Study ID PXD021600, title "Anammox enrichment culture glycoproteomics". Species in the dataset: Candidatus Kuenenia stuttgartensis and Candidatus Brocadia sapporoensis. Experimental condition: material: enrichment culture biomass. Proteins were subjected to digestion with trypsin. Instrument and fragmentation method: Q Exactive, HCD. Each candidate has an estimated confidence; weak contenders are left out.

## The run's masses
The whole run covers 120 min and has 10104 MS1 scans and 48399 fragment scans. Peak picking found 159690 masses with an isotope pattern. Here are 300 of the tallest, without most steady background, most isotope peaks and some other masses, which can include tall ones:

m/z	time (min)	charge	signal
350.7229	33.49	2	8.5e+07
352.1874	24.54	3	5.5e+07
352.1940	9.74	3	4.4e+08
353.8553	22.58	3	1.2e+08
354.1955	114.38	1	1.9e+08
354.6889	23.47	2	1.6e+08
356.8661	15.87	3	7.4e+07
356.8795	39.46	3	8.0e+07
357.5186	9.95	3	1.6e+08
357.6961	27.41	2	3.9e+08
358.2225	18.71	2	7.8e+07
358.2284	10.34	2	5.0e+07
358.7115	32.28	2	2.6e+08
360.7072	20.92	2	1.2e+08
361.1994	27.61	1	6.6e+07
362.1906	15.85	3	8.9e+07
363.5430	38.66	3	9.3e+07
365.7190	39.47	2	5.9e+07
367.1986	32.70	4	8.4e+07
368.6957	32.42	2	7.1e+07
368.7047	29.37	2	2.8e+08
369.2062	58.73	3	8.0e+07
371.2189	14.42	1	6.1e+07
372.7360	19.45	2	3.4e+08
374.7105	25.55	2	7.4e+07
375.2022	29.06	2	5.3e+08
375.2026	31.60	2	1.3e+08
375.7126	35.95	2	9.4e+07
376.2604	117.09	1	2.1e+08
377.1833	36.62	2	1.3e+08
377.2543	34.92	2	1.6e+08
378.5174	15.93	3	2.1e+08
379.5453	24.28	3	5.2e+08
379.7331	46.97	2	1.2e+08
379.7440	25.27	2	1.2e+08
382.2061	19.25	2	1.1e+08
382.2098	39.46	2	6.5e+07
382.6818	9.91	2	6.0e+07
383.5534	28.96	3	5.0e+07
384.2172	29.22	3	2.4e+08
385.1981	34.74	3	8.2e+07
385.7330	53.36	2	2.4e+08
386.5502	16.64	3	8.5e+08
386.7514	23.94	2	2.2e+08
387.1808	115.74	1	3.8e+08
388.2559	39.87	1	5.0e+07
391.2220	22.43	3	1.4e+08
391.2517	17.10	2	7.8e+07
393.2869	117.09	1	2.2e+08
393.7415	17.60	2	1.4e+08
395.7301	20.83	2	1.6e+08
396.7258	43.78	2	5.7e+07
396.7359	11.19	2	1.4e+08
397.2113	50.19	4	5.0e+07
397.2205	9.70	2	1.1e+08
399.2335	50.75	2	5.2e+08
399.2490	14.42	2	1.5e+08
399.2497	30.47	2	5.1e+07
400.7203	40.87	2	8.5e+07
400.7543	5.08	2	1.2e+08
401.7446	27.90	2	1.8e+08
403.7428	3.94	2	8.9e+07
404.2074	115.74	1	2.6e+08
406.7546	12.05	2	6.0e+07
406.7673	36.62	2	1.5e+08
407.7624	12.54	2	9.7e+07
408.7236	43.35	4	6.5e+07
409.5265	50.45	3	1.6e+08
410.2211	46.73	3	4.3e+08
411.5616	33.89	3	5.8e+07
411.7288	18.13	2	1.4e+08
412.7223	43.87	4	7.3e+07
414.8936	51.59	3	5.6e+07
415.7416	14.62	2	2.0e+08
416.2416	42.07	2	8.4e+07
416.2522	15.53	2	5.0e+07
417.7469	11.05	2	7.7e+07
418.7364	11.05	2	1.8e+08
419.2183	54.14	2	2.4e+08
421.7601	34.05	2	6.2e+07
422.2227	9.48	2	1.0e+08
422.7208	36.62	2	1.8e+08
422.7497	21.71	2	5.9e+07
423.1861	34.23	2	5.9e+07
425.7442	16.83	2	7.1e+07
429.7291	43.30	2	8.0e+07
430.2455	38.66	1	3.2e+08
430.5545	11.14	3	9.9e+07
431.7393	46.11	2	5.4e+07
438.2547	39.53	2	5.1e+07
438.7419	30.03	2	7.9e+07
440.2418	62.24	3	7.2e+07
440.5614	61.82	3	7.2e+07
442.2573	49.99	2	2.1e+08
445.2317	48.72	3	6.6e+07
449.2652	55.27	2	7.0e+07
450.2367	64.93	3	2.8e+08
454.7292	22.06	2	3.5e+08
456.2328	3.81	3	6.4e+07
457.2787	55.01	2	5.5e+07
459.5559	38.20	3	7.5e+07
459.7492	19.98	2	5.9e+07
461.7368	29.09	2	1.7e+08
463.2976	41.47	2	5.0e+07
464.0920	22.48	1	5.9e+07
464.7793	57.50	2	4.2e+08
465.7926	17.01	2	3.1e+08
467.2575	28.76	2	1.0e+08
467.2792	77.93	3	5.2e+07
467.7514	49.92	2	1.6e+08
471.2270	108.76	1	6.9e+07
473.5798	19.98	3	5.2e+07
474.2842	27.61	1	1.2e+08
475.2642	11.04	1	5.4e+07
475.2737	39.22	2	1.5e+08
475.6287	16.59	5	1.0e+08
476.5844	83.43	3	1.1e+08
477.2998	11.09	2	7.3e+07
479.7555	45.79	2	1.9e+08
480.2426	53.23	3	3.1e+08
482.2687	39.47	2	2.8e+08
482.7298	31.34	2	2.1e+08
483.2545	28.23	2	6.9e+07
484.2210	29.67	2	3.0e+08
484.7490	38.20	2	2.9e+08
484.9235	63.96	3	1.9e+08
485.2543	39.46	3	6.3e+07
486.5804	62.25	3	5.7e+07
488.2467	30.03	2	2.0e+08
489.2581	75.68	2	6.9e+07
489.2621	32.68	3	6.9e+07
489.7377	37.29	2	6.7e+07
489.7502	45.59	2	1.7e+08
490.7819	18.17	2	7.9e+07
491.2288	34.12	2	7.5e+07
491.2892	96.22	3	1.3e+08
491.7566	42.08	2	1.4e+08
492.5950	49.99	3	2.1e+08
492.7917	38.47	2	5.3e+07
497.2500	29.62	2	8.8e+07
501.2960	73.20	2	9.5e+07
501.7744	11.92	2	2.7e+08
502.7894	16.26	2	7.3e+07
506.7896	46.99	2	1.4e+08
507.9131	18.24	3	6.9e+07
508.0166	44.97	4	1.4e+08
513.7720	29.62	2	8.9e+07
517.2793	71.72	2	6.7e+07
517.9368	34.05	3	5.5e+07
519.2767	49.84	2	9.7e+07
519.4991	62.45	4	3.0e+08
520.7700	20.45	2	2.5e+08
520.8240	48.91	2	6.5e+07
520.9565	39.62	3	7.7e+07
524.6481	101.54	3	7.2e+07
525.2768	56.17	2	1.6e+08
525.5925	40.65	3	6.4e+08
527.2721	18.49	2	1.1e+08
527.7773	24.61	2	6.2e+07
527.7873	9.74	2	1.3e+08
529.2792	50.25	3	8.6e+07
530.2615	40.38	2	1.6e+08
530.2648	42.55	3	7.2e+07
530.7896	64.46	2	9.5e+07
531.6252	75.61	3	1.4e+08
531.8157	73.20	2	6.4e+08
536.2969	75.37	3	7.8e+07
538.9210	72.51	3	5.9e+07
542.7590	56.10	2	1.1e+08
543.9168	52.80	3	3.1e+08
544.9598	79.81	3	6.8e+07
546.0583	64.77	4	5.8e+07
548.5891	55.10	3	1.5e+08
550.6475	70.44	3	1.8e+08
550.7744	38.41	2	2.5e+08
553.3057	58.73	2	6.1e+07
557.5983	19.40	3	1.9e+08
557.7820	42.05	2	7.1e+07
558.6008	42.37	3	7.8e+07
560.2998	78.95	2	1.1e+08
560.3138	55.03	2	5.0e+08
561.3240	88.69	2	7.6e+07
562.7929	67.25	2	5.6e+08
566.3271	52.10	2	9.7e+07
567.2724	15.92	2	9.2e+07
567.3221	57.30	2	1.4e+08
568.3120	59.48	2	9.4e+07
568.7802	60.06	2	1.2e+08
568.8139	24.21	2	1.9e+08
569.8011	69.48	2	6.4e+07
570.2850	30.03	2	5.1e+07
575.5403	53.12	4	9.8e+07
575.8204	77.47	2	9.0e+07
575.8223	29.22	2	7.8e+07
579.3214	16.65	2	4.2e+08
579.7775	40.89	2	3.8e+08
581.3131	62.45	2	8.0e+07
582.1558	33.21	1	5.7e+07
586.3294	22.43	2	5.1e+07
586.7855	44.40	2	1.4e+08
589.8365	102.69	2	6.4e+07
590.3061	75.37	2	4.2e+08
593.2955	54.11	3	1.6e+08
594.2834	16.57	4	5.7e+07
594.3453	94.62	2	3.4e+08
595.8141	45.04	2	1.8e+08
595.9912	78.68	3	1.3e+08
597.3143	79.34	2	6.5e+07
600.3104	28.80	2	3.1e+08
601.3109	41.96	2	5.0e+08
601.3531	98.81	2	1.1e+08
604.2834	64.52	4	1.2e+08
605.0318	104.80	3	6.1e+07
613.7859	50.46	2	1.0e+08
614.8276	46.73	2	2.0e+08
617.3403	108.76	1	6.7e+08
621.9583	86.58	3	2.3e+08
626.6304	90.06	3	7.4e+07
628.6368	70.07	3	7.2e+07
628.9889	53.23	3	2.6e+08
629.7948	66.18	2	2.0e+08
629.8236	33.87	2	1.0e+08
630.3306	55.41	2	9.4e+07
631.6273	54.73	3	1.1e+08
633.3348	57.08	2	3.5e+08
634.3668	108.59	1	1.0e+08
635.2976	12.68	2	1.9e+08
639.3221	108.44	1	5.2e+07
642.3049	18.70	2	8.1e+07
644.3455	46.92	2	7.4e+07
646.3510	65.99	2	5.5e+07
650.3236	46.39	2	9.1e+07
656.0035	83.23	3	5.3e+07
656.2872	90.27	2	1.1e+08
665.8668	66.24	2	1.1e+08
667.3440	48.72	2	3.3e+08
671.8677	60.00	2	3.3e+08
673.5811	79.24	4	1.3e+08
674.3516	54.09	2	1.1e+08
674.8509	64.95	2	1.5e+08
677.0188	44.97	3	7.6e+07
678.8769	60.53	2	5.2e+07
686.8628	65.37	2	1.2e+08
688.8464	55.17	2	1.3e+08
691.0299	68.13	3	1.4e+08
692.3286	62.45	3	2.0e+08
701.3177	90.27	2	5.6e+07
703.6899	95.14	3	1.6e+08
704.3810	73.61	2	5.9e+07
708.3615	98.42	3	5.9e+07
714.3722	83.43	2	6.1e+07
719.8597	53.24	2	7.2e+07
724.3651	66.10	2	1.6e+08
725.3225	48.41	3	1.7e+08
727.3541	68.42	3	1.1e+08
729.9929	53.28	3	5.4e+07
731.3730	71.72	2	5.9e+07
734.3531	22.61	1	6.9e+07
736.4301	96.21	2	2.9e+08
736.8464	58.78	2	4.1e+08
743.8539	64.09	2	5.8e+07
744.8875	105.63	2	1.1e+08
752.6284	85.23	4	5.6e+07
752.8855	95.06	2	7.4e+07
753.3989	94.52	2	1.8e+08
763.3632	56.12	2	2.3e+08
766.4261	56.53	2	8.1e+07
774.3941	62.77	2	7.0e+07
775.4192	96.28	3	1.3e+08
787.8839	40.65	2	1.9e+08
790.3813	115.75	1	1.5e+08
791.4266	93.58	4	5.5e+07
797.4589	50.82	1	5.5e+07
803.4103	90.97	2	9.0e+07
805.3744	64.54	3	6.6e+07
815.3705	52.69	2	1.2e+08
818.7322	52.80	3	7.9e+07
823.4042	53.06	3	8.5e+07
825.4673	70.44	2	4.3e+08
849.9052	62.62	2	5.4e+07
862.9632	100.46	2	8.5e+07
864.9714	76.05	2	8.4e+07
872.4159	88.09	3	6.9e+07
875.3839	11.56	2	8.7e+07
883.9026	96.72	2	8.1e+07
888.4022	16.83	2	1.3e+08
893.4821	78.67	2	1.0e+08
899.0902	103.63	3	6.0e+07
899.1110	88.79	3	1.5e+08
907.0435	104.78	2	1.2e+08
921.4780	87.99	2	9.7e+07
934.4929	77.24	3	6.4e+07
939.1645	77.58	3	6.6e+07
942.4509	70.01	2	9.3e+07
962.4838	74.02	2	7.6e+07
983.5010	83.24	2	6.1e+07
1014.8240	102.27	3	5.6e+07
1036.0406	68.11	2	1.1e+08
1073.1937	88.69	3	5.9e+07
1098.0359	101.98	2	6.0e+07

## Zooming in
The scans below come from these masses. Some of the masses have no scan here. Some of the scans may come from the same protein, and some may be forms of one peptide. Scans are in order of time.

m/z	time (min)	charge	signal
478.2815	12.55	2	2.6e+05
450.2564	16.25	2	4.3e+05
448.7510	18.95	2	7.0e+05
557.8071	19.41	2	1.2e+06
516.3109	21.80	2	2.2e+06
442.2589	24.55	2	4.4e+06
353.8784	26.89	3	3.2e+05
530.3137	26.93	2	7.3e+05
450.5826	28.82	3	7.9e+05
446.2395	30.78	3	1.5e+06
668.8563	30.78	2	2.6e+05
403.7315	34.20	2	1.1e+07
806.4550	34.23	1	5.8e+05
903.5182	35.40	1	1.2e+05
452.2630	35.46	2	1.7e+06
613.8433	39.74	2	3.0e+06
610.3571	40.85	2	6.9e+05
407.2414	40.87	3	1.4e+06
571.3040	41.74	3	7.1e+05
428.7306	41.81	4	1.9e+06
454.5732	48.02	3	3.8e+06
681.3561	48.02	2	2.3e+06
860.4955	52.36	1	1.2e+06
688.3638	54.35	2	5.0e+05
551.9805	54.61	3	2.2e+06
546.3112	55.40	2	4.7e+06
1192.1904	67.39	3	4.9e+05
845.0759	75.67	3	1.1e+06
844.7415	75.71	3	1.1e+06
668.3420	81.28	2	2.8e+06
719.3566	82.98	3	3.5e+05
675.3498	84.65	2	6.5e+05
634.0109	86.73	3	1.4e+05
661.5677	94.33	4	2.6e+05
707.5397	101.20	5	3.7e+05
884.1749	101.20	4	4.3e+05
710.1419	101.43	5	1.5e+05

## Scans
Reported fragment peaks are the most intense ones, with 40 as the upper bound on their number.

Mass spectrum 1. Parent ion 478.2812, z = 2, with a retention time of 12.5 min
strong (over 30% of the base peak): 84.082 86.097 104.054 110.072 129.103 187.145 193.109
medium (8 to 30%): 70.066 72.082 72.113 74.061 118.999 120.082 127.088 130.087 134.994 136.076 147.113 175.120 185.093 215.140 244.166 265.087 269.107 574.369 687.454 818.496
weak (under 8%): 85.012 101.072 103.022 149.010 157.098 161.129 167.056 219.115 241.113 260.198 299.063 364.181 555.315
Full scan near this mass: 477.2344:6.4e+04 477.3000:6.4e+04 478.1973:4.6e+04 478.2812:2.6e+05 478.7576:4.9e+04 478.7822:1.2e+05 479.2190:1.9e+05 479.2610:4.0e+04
First choice: HMLSAIKR, very high, 99%
Fragment annotation: 84.082 is imm. K-NH3; 86.097 is imm. L/I; 104.054 is imm. M; 110.072 is imm. H; 175.120 is y1; 241.113 is a2; 269.107 is b2; 364.181 is b3-H2O; 574.369 is y5; 687.454 is y6; 818.496 is y7

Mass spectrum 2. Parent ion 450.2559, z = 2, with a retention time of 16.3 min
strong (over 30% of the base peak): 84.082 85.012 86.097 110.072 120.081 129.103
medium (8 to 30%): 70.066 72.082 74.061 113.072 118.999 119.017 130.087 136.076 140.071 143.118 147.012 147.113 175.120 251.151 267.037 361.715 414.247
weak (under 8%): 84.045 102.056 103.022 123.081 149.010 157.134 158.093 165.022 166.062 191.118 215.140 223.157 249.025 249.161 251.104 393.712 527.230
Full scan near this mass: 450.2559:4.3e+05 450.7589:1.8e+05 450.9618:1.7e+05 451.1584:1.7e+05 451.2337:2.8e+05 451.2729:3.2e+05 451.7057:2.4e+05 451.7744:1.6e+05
First choice: LHEM(ox)LIK, high, 95%
Fragment annotation: 84.045 is imm. E-H2O; 84.082 is imm. K-NH3; 86.097 is imm. L/I; 102.056 is imm. E; 110.072 is imm. H; 129.103 is y1-H2O; 130.087 is y1-NH3; 147.113 is y1; 223.157 is a2; 251.151 is b2; 361.715 is y6-CH4SO^2; 393.712 is y6^2; 527.230 is b4

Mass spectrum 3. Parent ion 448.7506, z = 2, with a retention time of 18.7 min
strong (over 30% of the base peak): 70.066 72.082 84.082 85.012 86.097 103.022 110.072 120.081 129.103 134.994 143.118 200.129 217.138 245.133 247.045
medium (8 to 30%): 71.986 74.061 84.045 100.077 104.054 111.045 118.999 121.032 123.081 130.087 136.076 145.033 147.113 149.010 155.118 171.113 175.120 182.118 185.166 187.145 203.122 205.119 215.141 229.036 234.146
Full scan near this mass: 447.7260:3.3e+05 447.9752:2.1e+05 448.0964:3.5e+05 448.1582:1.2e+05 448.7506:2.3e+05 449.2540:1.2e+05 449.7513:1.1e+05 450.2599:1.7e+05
First choice: VMLDYKK, low, 60%; else other, low, 40%
Fragment annotation: 72.082 is imm. V; 84.082 is imm. K-NH3; 86.097 is imm. L/I; 104.054 is imm. M; 129.103 is y1-H2O; 130.087 is y1-NH3; 136.076 is imm. Y; 147.113 is y1; 203.122 is a2

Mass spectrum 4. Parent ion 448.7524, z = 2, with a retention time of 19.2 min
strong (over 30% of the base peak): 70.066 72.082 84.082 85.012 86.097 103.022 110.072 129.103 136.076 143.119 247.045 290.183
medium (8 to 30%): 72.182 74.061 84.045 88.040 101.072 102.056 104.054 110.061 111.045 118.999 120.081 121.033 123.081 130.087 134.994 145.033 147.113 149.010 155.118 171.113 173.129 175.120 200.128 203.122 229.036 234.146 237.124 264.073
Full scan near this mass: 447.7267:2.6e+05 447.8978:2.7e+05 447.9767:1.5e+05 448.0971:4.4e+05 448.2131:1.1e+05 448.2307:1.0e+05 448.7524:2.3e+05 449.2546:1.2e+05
First choice: VMLDYKK, low, 60%; else other, low, 40%
Fragment annotation: 72.082 is imm. V; 84.082 is imm. K-NH3; 86.097 is imm. L/I; 88.040 is imm. D; 104.054 is imm. M; 129.103 is y1-H2O; 130.087 is y1-NH3; 136.076 is imm. Y; 147.113 is y1; 203.122 is a2

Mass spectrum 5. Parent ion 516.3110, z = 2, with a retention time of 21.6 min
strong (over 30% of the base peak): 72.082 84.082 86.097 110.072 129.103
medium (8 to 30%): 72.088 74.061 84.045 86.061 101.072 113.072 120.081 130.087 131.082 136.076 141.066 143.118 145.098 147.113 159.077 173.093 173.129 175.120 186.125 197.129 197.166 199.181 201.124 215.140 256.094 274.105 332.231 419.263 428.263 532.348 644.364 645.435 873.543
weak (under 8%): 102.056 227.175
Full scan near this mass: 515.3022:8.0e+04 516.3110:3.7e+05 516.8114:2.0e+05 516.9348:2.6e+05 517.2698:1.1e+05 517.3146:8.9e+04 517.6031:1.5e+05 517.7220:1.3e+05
First choice: GTDILLSGKK, very high, 99%
Fragment annotation: 74.061 is imm. T; 84.082 is imm. K-NH3; 86.097 is imm. L/I; 129.103 is y1-H2O; 130.087 is y1-NH3; 131.082 is a2; 141.066 is b2-H2O; 147.113 is y1; 159.077 is b2; 256.094 is b3-H2O; 274.105 is b3; 332.231 is y3; 419.263 is y4; 532.348 is y5; 645.435 is y6; 873.543 is y8

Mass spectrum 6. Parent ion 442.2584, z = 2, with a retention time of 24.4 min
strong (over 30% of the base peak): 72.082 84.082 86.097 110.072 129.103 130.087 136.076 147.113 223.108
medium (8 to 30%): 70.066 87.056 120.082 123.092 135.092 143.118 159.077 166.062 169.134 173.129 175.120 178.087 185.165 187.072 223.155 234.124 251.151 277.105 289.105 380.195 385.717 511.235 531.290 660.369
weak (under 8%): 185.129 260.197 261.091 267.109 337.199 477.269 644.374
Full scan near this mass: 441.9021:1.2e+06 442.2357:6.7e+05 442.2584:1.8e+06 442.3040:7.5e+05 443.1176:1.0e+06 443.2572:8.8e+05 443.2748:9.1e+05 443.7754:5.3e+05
Relative to scan 2, the neutral mass is about 16.00 Da lighter. Recurring here: scan 2's b2 and y1. Moved by the same mass, divided by the ion's charge: that scan's b4 to 511.235, y6^2 to 385.717.
First choice: LHEMLIK, very high, 99%
Fragment annotation: 84.082 is imm. K-NH3; 86.097 is imm. L/I; 110.072 is imm. H; 129.103 is y1-H2O; 130.087 is y1-NH3; 147.113 is y1; 223.155 is a2; 251.151 is b2; 260.197 is y2; 380.195 is b3; 385.717 is y6^2; 511.235 is b4

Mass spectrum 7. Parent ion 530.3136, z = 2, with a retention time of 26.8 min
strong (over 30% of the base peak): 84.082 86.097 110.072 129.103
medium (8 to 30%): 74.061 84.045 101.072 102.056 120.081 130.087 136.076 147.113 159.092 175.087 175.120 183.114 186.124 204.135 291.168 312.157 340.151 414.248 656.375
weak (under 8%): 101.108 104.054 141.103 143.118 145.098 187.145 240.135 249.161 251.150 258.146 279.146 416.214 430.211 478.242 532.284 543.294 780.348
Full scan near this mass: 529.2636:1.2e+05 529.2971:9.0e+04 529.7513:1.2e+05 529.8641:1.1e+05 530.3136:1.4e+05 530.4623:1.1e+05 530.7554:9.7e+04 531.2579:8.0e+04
First choice: RGTDILLSGK, very high, 99%
Fragment annotation: 74.061 is imm. T; 84.082 is imm. K-NH3; 86.097 is imm. L/I; 101.108 is imm. K; 129.103 is y1-H2O; 130.087 is y1-NH3; 147.113 is y1; 186.124 is y2-H2O; 204.135 is y2; 240.135 is internal LSG-H2O; 258.146 is internal LSG; 291.168 is y3; 430.211 is b4; 543.294 is b5; 656.375 is b6

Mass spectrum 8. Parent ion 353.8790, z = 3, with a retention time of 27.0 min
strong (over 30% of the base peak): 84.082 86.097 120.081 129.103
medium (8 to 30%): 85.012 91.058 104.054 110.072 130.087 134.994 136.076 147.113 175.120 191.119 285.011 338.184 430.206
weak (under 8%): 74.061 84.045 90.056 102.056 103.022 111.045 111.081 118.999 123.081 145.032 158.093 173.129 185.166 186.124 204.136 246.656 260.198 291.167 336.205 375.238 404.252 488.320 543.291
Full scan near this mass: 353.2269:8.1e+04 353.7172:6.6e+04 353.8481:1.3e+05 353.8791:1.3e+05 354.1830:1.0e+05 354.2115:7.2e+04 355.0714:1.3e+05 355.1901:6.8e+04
Same neutral mass as scan 7, in a different charge state and at about the same time. Shared peaks include scan 7's b4, b5, y1, y2 and y3.
First choice: RGTDILLSGK, very high, 99%
Fragment annotation: 74.061 is y1^2; 84.082 is imm. K-NH3; 86.097 is imm. L/I; 129.103 is y1-H2O; 130.087 is y1-NH3; 147.113 is y1; 158.093 is b3^2; 186.124 is y2-H2O; 204.136 is y2; 291.167 is y3; 404.252 is y4; 430.206 is b4; 543.291 is b5

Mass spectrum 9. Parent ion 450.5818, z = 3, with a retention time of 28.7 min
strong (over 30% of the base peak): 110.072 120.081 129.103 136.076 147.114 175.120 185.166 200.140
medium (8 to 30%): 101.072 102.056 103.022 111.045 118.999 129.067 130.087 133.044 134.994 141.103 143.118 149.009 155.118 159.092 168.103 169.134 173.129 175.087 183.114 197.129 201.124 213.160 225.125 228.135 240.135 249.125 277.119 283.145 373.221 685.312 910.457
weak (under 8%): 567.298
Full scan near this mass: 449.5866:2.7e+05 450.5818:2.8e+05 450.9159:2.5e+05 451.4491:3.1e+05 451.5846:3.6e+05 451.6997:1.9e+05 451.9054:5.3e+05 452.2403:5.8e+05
First choice: LVNLGNATGHPSR(me), very low, 15%; else TVGETTVIASPFK, very low, 10%; else other, moderate, 75%
More than one sequence is compatible with the scan.
Fragment annotation (first sequence): 110.072 is imm. H; 185.166 is a2; 213.160 is b2; 373.221 is y3; 567.298 is y5; 910.457 is y9

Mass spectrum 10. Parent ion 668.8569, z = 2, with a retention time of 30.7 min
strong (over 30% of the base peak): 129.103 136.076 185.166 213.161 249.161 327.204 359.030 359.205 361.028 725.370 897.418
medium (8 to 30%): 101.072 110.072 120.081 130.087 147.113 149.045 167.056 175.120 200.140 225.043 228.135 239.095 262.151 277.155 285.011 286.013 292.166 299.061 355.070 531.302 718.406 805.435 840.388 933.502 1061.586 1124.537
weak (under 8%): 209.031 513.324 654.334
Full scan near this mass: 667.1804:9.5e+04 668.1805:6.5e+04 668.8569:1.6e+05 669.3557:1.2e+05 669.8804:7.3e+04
First choice: LVNLGN(deam)ATGHPSR, very high, 99%
Fragment annotation: 110.072 is imm. H; 175.120 is y1; 185.166 is a2; 213.161 is b2; 262.151 is y2; 327.204 is b3; 359.205 is y3; 654.334 is y6; 725.370 is y7; 840.388 is y8; 897.418 is y9; 1124.537 is y11

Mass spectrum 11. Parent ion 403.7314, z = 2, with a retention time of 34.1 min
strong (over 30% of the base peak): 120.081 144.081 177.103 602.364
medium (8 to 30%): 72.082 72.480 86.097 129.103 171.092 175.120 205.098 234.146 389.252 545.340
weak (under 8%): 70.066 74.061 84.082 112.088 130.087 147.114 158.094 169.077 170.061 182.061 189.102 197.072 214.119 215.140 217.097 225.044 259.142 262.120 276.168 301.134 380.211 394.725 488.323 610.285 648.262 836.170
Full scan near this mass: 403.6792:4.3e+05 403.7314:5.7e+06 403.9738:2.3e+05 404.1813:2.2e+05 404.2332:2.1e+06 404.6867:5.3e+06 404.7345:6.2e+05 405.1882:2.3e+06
First choice: GFGGVITR, very high, 99%
Fragment annotation: 72.082 is imm. V; 74.061 is imm. T; 86.097 is imm. L/I; 112.088 is imm. R-NH3; 120.081 is imm. F; 158.094 is y1-NH3; 175.120 is y1; 177.103 is a2; 205.098 is b2; 214.119 is internal GGV; 215.140 is internal IT; 259.142 is y2-NH3; 262.120 is b3; 276.168 is y2; 301.134 is b4-H2O; 389.252 is y3; 394.725 is parent-H2O^2; 488.323 is y4; 545.340 is y5; 602.364 is y6

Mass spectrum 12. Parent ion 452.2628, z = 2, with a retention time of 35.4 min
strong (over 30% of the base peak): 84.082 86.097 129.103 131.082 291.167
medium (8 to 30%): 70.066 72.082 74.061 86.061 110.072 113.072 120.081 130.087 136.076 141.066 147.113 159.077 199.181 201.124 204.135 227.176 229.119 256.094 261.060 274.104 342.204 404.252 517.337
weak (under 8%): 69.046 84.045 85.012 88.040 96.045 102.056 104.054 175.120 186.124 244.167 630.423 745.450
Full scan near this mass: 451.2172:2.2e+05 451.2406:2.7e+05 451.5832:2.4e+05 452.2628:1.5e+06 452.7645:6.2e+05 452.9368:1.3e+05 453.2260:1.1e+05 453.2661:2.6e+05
Compared with scan 5, this peptide measures about 128.10 Da lighter. The peaks in common include scan 5's b2, b3 and y1. Moved by the same mass: that scan's y3 to 204.135 (y2 here), y4 to 291.167 (y3 here), y5 to 404.252 (y4 here), y6 to 517.337 (y5 here), y8 to 745.450 (y7 here).
First choice: GTDILLSGK, very high, 99%
Fragment annotation: 74.061 is imm. T; 84.082 is imm. K-NH3; 86.097 is imm. L/I; 88.040 is imm. D; 129.103 is y1-H2O; 130.087 is y1-NH3; 131.082 is a2; 141.066 is b2-H2O; 147.113 is y1; 159.077 is b2; 186.124 is y2-H2O; 199.181 is internal IL-CO; 201.124 is internal LS; 204.135 is y2; 227.176 is internal IL; 229.119 is internal DI; 256.094 is b3-H2O; 274.104 is b3; 291.167 is y3; 342.204 is internal DIL; 404.252 is y4; 517.337 is y5; 630.423 is y6; 745.450 is y7

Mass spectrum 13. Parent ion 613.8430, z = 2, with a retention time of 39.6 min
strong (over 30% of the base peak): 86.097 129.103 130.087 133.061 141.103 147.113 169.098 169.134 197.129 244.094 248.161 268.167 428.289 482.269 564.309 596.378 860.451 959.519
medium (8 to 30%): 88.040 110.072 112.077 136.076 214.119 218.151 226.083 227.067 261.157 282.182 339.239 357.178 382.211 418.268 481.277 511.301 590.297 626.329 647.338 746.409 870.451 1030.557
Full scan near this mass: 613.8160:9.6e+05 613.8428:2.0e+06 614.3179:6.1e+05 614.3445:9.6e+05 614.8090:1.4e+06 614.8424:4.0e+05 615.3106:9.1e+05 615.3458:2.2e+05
First choice: VPAVNVNDAVTK, very high, 99%
Fragment annotation: 88.040 is imm. D; 129.103 is y1-H2O; 130.087 is y1-NH3; 147.113 is y1; 169.134 is a2; 197.129 is b2; 248.161 is y2; 268.167 is b3; 382.211 is internal PAVN; 418.268 is y4; 481.277 is b5; 564.309 is y11^2; 647.338 is y6; 746.409 is y7; 860.451 is y8; 959.519 is y9; 1030.557 is y10
Probably mixed in: DQLC(cam)NPAPLAK (2+, m/z 613.82): 218.151 is y2; 244.094 is b2; 357.178 is b3; 428.289 is y4; 596.378 is y6; 870.451 is y8

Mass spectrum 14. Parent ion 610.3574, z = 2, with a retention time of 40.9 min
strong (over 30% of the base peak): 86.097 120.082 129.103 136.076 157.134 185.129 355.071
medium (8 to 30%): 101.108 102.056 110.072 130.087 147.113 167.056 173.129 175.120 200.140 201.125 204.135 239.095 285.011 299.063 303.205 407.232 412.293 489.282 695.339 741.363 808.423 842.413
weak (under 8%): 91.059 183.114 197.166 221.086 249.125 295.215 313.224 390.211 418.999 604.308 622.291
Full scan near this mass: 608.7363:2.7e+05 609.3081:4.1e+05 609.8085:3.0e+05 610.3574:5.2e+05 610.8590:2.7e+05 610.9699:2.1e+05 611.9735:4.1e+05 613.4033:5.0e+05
First choice: KALVIGYGDVGK, very high, 99%
Fragment annotation: 86.097 is imm. L/I; 101.108 is a1; 129.103 is y1-H2O; 130.087 is y1-NH3; 136.076 is imm. Y; 147.113 is y1; 183.114 is b2-NH3; 200.140 is b2; 204.135 is y2; 295.215 is b3-H2O; 303.205 is y3; 313.224 is b3; 412.293 is b4; 695.339 is y7; 808.423 is y8

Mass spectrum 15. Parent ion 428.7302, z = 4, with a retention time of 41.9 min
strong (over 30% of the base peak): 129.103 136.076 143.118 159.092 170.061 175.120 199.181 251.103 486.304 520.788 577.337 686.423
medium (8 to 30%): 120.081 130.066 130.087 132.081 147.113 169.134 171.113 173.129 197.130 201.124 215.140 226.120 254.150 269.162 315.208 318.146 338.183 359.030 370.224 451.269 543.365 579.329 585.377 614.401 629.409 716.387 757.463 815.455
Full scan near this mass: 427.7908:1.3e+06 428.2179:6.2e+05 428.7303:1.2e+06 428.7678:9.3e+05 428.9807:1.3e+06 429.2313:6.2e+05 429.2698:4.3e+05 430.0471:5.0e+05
First choice: WEEVKPQVHQIYR, very high, 99%
Fragment annotation: 136.076 is imm. Y; 159.092 is imm. W; 175.120 is y1; 338.183 is y2; 451.269 is y3; 520.788 is y8^2; 579.329 is y4; 716.387 is y5; 815.455 is y6

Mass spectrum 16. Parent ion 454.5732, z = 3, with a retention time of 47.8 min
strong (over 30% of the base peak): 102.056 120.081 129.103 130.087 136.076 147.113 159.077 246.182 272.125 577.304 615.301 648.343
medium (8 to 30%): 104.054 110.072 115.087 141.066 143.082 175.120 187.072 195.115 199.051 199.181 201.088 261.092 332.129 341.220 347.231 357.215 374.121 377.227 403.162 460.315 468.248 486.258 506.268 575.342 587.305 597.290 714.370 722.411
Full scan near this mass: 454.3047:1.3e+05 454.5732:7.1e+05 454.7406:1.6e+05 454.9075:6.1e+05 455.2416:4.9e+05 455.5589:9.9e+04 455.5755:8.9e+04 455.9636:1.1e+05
First choice: KLDEEVAAEMVK, very high, 99%
Fragment annotation: 102.056 is imm. E; 104.054 is imm. M; 129.103 is y1-H2O; 130.087 is y1-NH3; 147.113 is y1; 246.182 is y2; 272.125 is internal AAE; 332.129 is internal AEM; 357.215 is b3; 374.121 is internal DEE; 377.227 is y3; 468.248 is b4-H2O; 486.258 is b4; 506.268 is y4; 577.304 is y5; 587.305 is a5; 597.290 is b5-H2O; 615.301 is b5; 648.343 is y6; 714.370 is b6

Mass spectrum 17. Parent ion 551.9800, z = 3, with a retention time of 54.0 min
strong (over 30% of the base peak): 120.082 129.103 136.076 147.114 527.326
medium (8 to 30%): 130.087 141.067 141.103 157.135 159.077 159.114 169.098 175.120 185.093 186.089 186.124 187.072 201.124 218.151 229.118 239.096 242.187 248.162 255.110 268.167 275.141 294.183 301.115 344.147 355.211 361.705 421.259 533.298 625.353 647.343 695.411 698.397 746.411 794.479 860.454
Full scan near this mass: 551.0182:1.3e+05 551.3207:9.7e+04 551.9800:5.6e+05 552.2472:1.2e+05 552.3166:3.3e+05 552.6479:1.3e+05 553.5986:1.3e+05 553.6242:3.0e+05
Relative to scan 13, this peptide measures about 427.25 Da heavier. Recurring here: scan 13's y1, y2, y6, y7 and y8. Moved by the same mass: scan 13's b3 to 695.411 (b7 here).
First choice: GELKVPAVNVNDAVTK, very high, 99%
Fragment annotation: 129.103 is y1-H2O; 130.087 is y1-NH3; 147.114 is y1; 159.077 is a2; 187.072 is b2; 201.124 is y4-NH3^2; 248.162 is y2; 268.167 is internal VPA; 301.115 is internal NDA; 527.326 is b5; 533.298 is y5; 647.343 is y6; 695.411 is b7; 746.411 is y7; 794.479 is b8; 860.454 is y8

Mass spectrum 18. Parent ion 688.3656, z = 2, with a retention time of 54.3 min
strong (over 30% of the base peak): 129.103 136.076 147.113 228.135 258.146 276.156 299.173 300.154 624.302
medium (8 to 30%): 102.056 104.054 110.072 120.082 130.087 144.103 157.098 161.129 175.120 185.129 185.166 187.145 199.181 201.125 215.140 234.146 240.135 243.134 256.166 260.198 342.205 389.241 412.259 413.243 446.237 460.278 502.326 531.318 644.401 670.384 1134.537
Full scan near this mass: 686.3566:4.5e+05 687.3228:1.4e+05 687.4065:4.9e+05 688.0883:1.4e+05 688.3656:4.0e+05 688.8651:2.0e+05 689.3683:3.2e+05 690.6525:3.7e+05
First choice: KLDEEVAAE(me)MVK, very low, 10%; else KLDE(me)EVAAEMVK, very low, 10%; else KLDEE(me)VAAEMVK, very low, 10%; else other, moderate, 70%
Same sequence; the site is what is uncertain.
Fragment annotation (first sequence): 102.056 is imm. E; 104.054 is imm. M; 129.103 is y1-H2O; 130.087 is y1-NH3; 147.113 is y1; 624.302 is y11^2; 1134.537 is y10

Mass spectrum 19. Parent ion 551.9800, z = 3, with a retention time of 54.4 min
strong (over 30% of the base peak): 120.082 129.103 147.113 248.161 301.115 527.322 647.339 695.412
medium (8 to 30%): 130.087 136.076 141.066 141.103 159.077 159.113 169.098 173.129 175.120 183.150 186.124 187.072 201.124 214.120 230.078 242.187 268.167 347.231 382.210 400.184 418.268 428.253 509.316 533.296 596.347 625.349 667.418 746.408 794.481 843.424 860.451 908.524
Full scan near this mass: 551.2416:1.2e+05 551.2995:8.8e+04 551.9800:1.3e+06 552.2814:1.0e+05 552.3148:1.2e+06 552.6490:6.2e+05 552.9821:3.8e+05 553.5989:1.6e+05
Same precursor as scan 17 and at about the same time. Shared peaks include that scan's b7, b8, y1, y2, y5, y6, y7 and y8.
First choice: GELKVPAVNVNDAVTK, very high, 99%
Fragment annotation: 129.103 is y1-H2O; 130.087 is y1-NH3; 141.103 is internal PA-CO; 147.113 is y1; 159.077 is a2; 169.098 is internal PA; 186.124 is internal VN-CO; 187.072 is b2; 201.124 is y4-NH3^2; 214.120 is internal VN; 230.078 is internal ND; 242.187 is internal LK; 248.161 is y2; 268.167 is internal VPA; 301.115 is internal NDA; 347.231 is y3; 382.210 is internal PAVN; 400.184 is internal VNDA; 418.268 is y4; 428.253 is b4; 509.316 is b5-H2O; 527.322 is b5; 533.296 is y5; 647.339 is y6; 667.418 is a7; 695.412 is b7; 746.408 is y7; 794.481 is b8; 843.424 is y8-NH3; 860.451 is y8; 908.524 is b9

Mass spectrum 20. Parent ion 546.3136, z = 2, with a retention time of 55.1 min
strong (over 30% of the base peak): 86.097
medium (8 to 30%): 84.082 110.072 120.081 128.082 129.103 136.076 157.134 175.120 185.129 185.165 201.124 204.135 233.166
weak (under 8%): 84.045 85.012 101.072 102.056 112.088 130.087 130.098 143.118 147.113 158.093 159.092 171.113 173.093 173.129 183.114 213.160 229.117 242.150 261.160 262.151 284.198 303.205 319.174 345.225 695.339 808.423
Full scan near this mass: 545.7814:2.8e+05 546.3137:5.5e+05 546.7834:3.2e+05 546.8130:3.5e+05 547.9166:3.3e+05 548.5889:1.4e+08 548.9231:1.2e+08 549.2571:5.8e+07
Relative to scan 14, this peptide measures about 128.09 Da lighter. Shared peaks include that scan's y1, y2, y3, y7 and y8. Moved by the same mass: scan 14's b4 to 284.198 (b3 here).
First choice: ALVIGYGDVGK, very high, 99%
Fragment annotation: 84.082 is imm. K-NH3; 86.097 is imm. L/I; 129.103 is y1-H2O; 130.087 is y1-NH3; 136.076 is imm. Y; 143.118 is internal IG-CO; 147.113 is y1; 157.134 is a2; 171.113 is internal IG; 185.129 is b2; 185.165 is internal LV-CO; 204.135 is y2; 213.160 is internal LV; 284.198 is b3; 303.205 is y3; 695.339 is y7; 808.423 is y8

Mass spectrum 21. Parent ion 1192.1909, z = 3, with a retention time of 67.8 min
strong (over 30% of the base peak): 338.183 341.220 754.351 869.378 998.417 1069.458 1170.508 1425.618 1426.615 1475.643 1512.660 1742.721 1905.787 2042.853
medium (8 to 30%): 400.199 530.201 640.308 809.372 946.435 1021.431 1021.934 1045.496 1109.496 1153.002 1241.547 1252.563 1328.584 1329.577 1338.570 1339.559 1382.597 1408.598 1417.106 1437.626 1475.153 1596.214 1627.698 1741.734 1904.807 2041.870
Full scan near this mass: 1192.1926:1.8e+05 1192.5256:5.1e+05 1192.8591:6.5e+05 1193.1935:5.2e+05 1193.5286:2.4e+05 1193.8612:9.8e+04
First choice: unknown

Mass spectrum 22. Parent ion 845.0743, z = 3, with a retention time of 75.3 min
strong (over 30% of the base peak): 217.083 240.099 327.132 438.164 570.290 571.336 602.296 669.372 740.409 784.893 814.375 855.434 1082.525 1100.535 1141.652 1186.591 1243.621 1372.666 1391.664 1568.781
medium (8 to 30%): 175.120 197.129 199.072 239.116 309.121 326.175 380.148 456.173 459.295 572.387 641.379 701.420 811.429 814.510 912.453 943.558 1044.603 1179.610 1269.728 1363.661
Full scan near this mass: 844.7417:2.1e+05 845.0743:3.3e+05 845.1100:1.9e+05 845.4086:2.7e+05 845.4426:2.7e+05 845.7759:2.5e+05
First choice: QQSEYINTPVEGPFKPDTYRY picked at isotope +1, low, 45%; else QQSEYIN(deam)TPVEGPFKPDTYRY, very low, 30%; else Q(deam)QSEYINTPVEGPFKPDTYRY, very low, 10%
Deamidation and a 13C precursor both add about 1 Da.
Fragment annotation (first sequence): 239.116 is b2-H2O; 240.099 is b2-NH3; 326.175 is internal PVE; 327.132 is b3-NH3; 380.148 is internal SEY; 456.173 is b4-NH3; 602.296 is y4; 784.893 is y13^2; 814.375 is y6; 1186.591 is y9; 1243.621 is y10; 1372.666 is y11; 1568.781 is y13

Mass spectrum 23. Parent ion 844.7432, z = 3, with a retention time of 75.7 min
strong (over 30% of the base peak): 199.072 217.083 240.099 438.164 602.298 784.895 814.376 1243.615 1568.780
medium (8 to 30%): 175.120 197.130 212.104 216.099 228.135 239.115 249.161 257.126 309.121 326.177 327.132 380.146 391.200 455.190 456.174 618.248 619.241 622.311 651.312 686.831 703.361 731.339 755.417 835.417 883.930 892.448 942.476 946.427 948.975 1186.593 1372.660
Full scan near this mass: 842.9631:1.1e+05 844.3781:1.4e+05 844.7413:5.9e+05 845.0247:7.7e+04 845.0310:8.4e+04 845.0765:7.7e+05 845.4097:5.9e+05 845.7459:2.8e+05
First choice: QQSEYINTPVEGPFKPDTYRY, very high, 99%
Fragment annotation: 197.130 is internal PV; 199.072 is internal SE-H2O; 216.099 is internal QS; 217.083 is internal SE; 228.135 is internal IN; 239.115 is b2-H2O; 240.099 is b2-NH3; 257.126 is b2; 327.132 is b3-NH3; 380.146 is internal SEY; 391.200 is internal YIN; 455.190 is b4-H2O; 456.174 is b4-NH3; 602.298 is y4; 618.248 is b5-H2O; 619.241 is b5-NH3; 622.311 is y10^2; 686.831 is y11^2; 731.339 is b6-H2O; 784.895 is y13^2; 814.376 is y6; 835.417 is y14^2; 883.930 is y15-NH3^2; 892.448 is y15^2; 942.476 is y7; 946.427 is b8-H2O; 948.975 is y16^2; 1186.593 is y9; 1243.615 is y10; 1372.660 is y11; 1568.780 is y13

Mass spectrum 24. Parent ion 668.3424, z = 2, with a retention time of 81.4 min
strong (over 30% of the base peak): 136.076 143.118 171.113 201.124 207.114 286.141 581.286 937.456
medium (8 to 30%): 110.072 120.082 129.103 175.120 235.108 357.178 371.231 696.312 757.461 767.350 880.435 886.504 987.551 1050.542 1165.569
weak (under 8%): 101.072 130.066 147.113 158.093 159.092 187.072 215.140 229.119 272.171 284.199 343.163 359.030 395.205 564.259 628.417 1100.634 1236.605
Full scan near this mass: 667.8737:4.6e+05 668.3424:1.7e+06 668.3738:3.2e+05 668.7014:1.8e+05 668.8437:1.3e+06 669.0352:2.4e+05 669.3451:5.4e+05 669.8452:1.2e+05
First choice: VADIGLADWGYR, very high, 99%
Fragment annotation: 136.076 is imm. Y; 143.118 is a2; 158.093 is y1-NH3; 159.092 is imm. W; 171.113 is b2; 175.120 is y1; 187.072 is internal AD; 201.124 is internal DI-CO; 229.119 is internal DI; 284.199 is internal IGL; 286.141 is b3; 357.178 is internal ADIG; 395.205 is y3; 564.259 is y4-NH3; 581.286 is y4; 696.312 is y5; 767.350 is y6; 880.435 is y7; 937.456 is y8; 1050.542 is y9; 1165.569 is y10; 1236.605 is y11

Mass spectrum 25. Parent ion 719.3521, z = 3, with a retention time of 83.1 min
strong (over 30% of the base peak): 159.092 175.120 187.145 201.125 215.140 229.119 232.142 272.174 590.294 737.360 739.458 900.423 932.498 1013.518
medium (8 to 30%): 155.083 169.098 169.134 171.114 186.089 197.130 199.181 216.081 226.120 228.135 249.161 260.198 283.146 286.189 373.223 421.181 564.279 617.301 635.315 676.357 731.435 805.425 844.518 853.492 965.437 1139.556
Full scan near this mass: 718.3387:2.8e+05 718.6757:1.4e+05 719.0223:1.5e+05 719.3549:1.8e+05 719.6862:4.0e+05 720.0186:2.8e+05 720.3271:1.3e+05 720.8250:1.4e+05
First choice: GQTEKEYEWC(cam)IEQTILK picked at isotope +1, moderate, 70%; else other, very low, 30%
Fragment annotation: 159.092 is imm. W; 186.089 is b2; 187.145 is y3^2; 260.198 is y2; 731.435 is y6; 844.518 is y7

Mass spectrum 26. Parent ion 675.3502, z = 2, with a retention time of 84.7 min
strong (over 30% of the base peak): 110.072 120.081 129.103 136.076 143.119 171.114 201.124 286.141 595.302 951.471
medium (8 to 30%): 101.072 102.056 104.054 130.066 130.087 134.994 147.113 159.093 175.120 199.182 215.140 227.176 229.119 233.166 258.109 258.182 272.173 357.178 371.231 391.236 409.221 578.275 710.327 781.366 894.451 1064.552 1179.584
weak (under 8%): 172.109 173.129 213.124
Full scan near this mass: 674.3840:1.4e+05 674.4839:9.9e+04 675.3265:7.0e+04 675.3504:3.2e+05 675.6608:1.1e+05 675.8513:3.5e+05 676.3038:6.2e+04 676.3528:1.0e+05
Against scan 24, the neutral mass is about 14.02 Da heavier. The peaks in common include scan 24's b2 and b3. Moved by the same mass: that scan's y3 to 409.221, y4 to 595.302, y5 to 710.327, y6 to 781.366, y7 to 894.451.
First choice: VADIGLADWGYR(me), low, 60%; else other, low, 40%
Fragment annotation: 136.076 is imm. Y; 143.119 is a2; 159.093 is imm. W; 171.114 is b2; 172.109 is y1-NH3; 201.124 is internal DI-CO; 229.119 is internal DI; 286.141 is b3; 357.178 is internal ADIG; 409.221 is y3; 578.275 is y4-NH3; 595.302 is y4; 710.327 is y5; 781.366 is y6; 894.451 is y7; 951.471 is y8; 1064.552 is y9; 1179.584 is y10

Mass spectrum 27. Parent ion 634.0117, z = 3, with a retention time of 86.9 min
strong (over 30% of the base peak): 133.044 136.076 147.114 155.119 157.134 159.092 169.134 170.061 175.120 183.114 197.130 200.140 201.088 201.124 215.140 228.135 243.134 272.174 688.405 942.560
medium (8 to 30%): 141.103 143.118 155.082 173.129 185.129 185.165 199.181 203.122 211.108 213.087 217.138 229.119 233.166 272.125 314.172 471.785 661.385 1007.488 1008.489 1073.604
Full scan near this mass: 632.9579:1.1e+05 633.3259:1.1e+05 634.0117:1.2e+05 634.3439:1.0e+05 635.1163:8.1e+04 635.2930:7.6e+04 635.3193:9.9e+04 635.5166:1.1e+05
First choice: EIALAEAEMPALMNLRK, moderate, 80%; else other, very low, 20%
Fragment annotation: 147.114 is y1; 200.140 is y3-NH3^2; 215.140 is a2; 243.134 is b2; 272.125 is internal AEA; 314.172 is b3; 471.785 is y8^2; 661.385 is y5; 942.560 is y8; 1073.604 is y9

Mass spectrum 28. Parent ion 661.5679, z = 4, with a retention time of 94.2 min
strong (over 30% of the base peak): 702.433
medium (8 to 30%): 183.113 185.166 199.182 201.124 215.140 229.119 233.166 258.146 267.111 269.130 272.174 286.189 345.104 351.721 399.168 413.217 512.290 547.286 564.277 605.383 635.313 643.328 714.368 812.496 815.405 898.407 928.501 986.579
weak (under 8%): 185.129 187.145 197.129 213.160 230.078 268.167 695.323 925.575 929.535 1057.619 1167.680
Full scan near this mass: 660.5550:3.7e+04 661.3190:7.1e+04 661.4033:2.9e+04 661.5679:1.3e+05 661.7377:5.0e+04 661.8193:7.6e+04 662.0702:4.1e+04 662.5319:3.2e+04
First choice: EGKPWDANMLLDDGGDLTAMVHEK picked at isotope +1, high, 90%
Fragment annotation: 230.078 is internal DGG; 258.146 is y2-H2O; 345.104 is internal DDGG; 399.168 is internal PWD; 413.217 is y3; 512.290 is y4; 643.328 is y5; 695.323 is b6-H2O; 714.368 is y6; 815.405 is y7; 898.407 is b8; 928.501 is y8

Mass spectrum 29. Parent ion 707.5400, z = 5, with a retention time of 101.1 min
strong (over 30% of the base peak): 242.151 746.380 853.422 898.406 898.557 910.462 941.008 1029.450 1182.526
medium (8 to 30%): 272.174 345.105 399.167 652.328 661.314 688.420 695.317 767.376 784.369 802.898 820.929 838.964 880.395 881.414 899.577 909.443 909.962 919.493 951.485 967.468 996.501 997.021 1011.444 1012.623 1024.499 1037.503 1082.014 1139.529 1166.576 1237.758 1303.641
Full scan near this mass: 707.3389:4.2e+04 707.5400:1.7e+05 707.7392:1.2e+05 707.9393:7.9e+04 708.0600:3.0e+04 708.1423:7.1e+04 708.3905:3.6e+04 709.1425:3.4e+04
First choice: EGKPWDANMLLDDGGDLTAMVHEKYPEMLEK picked at isotope +1, very high, 99%
Fragment annotation: 345.105 is internal DDGG; 399.167 is internal PWD; 652.328 is y10^2; 695.317 is b6-H2O; 746.380 is y6; 767.376 is y12^2; 784.369 is b7; 802.898 is y13^2; 853.422 is y14^2; 880.395 is b8-H2O; 898.406 is b8; 909.443 is y7; 909.962 is y15^2; 910.462 is y15^2 13C; 967.468 is y16^2; 1011.444 is b9-H2O; 1024.499 is y18^2; 1029.450 is b9; 1082.014 is y19^2; 1139.529 is y20^2; 1166.576 is y9; 1303.641 is y10

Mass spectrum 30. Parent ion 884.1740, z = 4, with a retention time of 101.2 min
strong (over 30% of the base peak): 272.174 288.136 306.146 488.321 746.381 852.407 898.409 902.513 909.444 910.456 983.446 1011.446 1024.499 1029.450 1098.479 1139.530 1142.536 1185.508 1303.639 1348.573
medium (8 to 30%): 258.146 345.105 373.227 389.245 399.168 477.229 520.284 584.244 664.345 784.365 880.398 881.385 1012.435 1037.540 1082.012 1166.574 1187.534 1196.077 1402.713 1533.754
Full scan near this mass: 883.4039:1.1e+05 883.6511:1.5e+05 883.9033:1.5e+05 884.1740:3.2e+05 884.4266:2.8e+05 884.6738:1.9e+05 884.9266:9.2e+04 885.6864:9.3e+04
First choice: EGKPWDANMLLDDGGDLTAMVHEKYPEMLEK picked at isotope +1, very high, 99%
Fragment annotation: 258.146 is y2-H2O; 345.105 is internal DDGG; 389.245 is y3; 399.168 is internal PWD; 520.284 is y4; 746.381 is y6; 784.365 is b7; 880.398 is b8-H2O; 881.385 is b8-NH3; 898.409 is b8; 909.444 is y7; 1011.446 is b9-H2O; 1012.435 is b9-NH3; 1024.499 is y18^2; 1029.450 is b9; 1037.540 is y8; 1082.012 is y19^2; 1139.530 is y20^2; 1142.536 is b10; 1166.574 is y9; 1196.077 is y21^2; 1303.639 is y10; 1402.713 is y11; 1533.754 is y12

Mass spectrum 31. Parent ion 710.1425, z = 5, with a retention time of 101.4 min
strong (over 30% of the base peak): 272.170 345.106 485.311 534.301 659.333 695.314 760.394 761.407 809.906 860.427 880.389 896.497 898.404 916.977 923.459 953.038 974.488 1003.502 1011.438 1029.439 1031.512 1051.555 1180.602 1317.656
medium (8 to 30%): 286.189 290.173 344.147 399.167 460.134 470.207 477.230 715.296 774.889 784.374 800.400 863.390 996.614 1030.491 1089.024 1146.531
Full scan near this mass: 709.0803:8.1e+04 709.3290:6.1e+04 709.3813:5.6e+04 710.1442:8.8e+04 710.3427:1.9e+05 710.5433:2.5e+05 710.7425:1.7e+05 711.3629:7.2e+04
First choice: EGKPWDANMLLDDGGDLTAMVHEKYPEMLE(me)K, high, 85%; else other, very low, 15%
Fragment annotation: 290.173 is y2; 344.147 is internal LDD; 345.106 is internal DDGG; 399.167 is internal PWD; 470.207 is internal PWDA; 534.301 is y4; 659.333 is y10^2; 695.314 is b6-H2O; 715.296 is internal PWDANM; 760.394 is y6; 784.374 is b7; 809.906 is y13^2; 860.427 is y14^2; 880.389 is b8-H2O; 898.404 is b8; 916.977 is y15^2; 923.459 is y7; 974.488 is y16^2; 1011.438 is b9-H2O; 1029.439 is b9; 1031.512 is y18^2; 1051.555 is y8; 1089.024 is y19^2; 1146.531 is y20^2; 1180.602 is y9; 1317.656 is y10

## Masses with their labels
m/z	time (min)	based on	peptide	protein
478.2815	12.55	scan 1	HMLSAIKR	ahcY
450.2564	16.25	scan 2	LHEM(ox)LIK	ahcY
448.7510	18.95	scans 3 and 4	VMLDYKK (uncertain)	ahcY, if the peptide is right
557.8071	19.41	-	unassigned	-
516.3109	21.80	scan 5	GTDILLSGKK	ahcY
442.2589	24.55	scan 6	LHEMLIK	ahcY
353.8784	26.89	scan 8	RGTDILLSGK	ahcY
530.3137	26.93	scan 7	RGTDILLSGK	ahcY
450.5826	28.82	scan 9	LVNLGNATGHPSR(me) (only a guess)	ahcY, if the peptide is right
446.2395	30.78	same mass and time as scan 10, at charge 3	LVNLGN(deam)ATGHPSR	ahcY
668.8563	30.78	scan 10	LVNLGN(deam)ATGHPSR	ahcY
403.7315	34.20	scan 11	GFGGVITR	ahcY
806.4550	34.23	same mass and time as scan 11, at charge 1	GFGGVITR	ahcY
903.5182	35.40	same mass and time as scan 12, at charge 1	GTDILLSGK	ahcY
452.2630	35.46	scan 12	GTDILLSGK	ahcY
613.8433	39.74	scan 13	VPAVNVNDAVTK	ahcY
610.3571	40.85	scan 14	KALVIGYGDVGK	ahcY
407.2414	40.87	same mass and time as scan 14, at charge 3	KALVIGYGDVGK	ahcY
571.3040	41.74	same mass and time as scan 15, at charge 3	WEEVKPQVHQIYR	ahcY
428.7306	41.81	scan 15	WEEVKPQVHQIYR	ahcY
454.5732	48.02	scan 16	KLDEEVAAEMVK	ahcY
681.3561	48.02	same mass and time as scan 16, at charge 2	KLDEEVAAEMVK	ahcY
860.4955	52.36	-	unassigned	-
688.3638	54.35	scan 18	KLDEEVAAE(me)MVK (only a guess)	ahcY, if the peptide is right
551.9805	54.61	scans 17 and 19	GELKVPAVNVNDAVTK	ahcY
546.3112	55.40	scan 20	ALVIGYGDVGK	ahcY
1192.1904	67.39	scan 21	unassigned	-
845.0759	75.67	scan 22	QQSEYINTPVEGPFKPDTYRY picked at isotope +1 (uncertain)	ahcY
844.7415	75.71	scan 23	QQSEYINTPVEGPFKPDTYRY	ahcY
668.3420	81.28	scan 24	VADIGLADWGYR	ahcY
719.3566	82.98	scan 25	GQTEKEYEWC(cam)IEQTILK picked at isotope +1 (uncertain)	ahcY, if the peptide is right
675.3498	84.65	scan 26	VADIGLADWGYR(me) (uncertain)	ahcY, if the peptide is right
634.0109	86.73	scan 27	EIALAEAEMPALMNLRK (uncertain)	ahcY, if the peptide is right
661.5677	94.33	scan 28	EGKPWDANMLLDDGGDLTAMVHEK picked at isotope +1	ahcY
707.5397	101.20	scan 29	EGKPWDANMLLDDGGDLTAMVHEKYPEMLEK picked at isotope +1	ahcY
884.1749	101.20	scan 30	EGKPWDANMLLDDGGDLTAMVHEKYPEMLEK picked at isotope +1	ahcY
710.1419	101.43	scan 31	EGKPWDANMLLDDGGDLTAMVHEKYPEMLE(me)K	ahcY

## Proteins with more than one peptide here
- Scans 1, 2, 5, 6, 7, 8, 10, 11, 12, 13, 14, 15, 16, 17, 19, 20, 22, 23, 24, 28, 29, 30 and 31: 17 peptides of Adenosylhomocysteinase (ahcY, Q1PUP9, Kuenenia stuttgartiensis). These scans cover residues 19-30, 131-161, 176-198, 217-238, 311-318, 343-355, 371-383, 423-442 and 446-466 of its 466 residues. Scans 3, 4, 9, 18, 25, 26 and 27 may belong here too.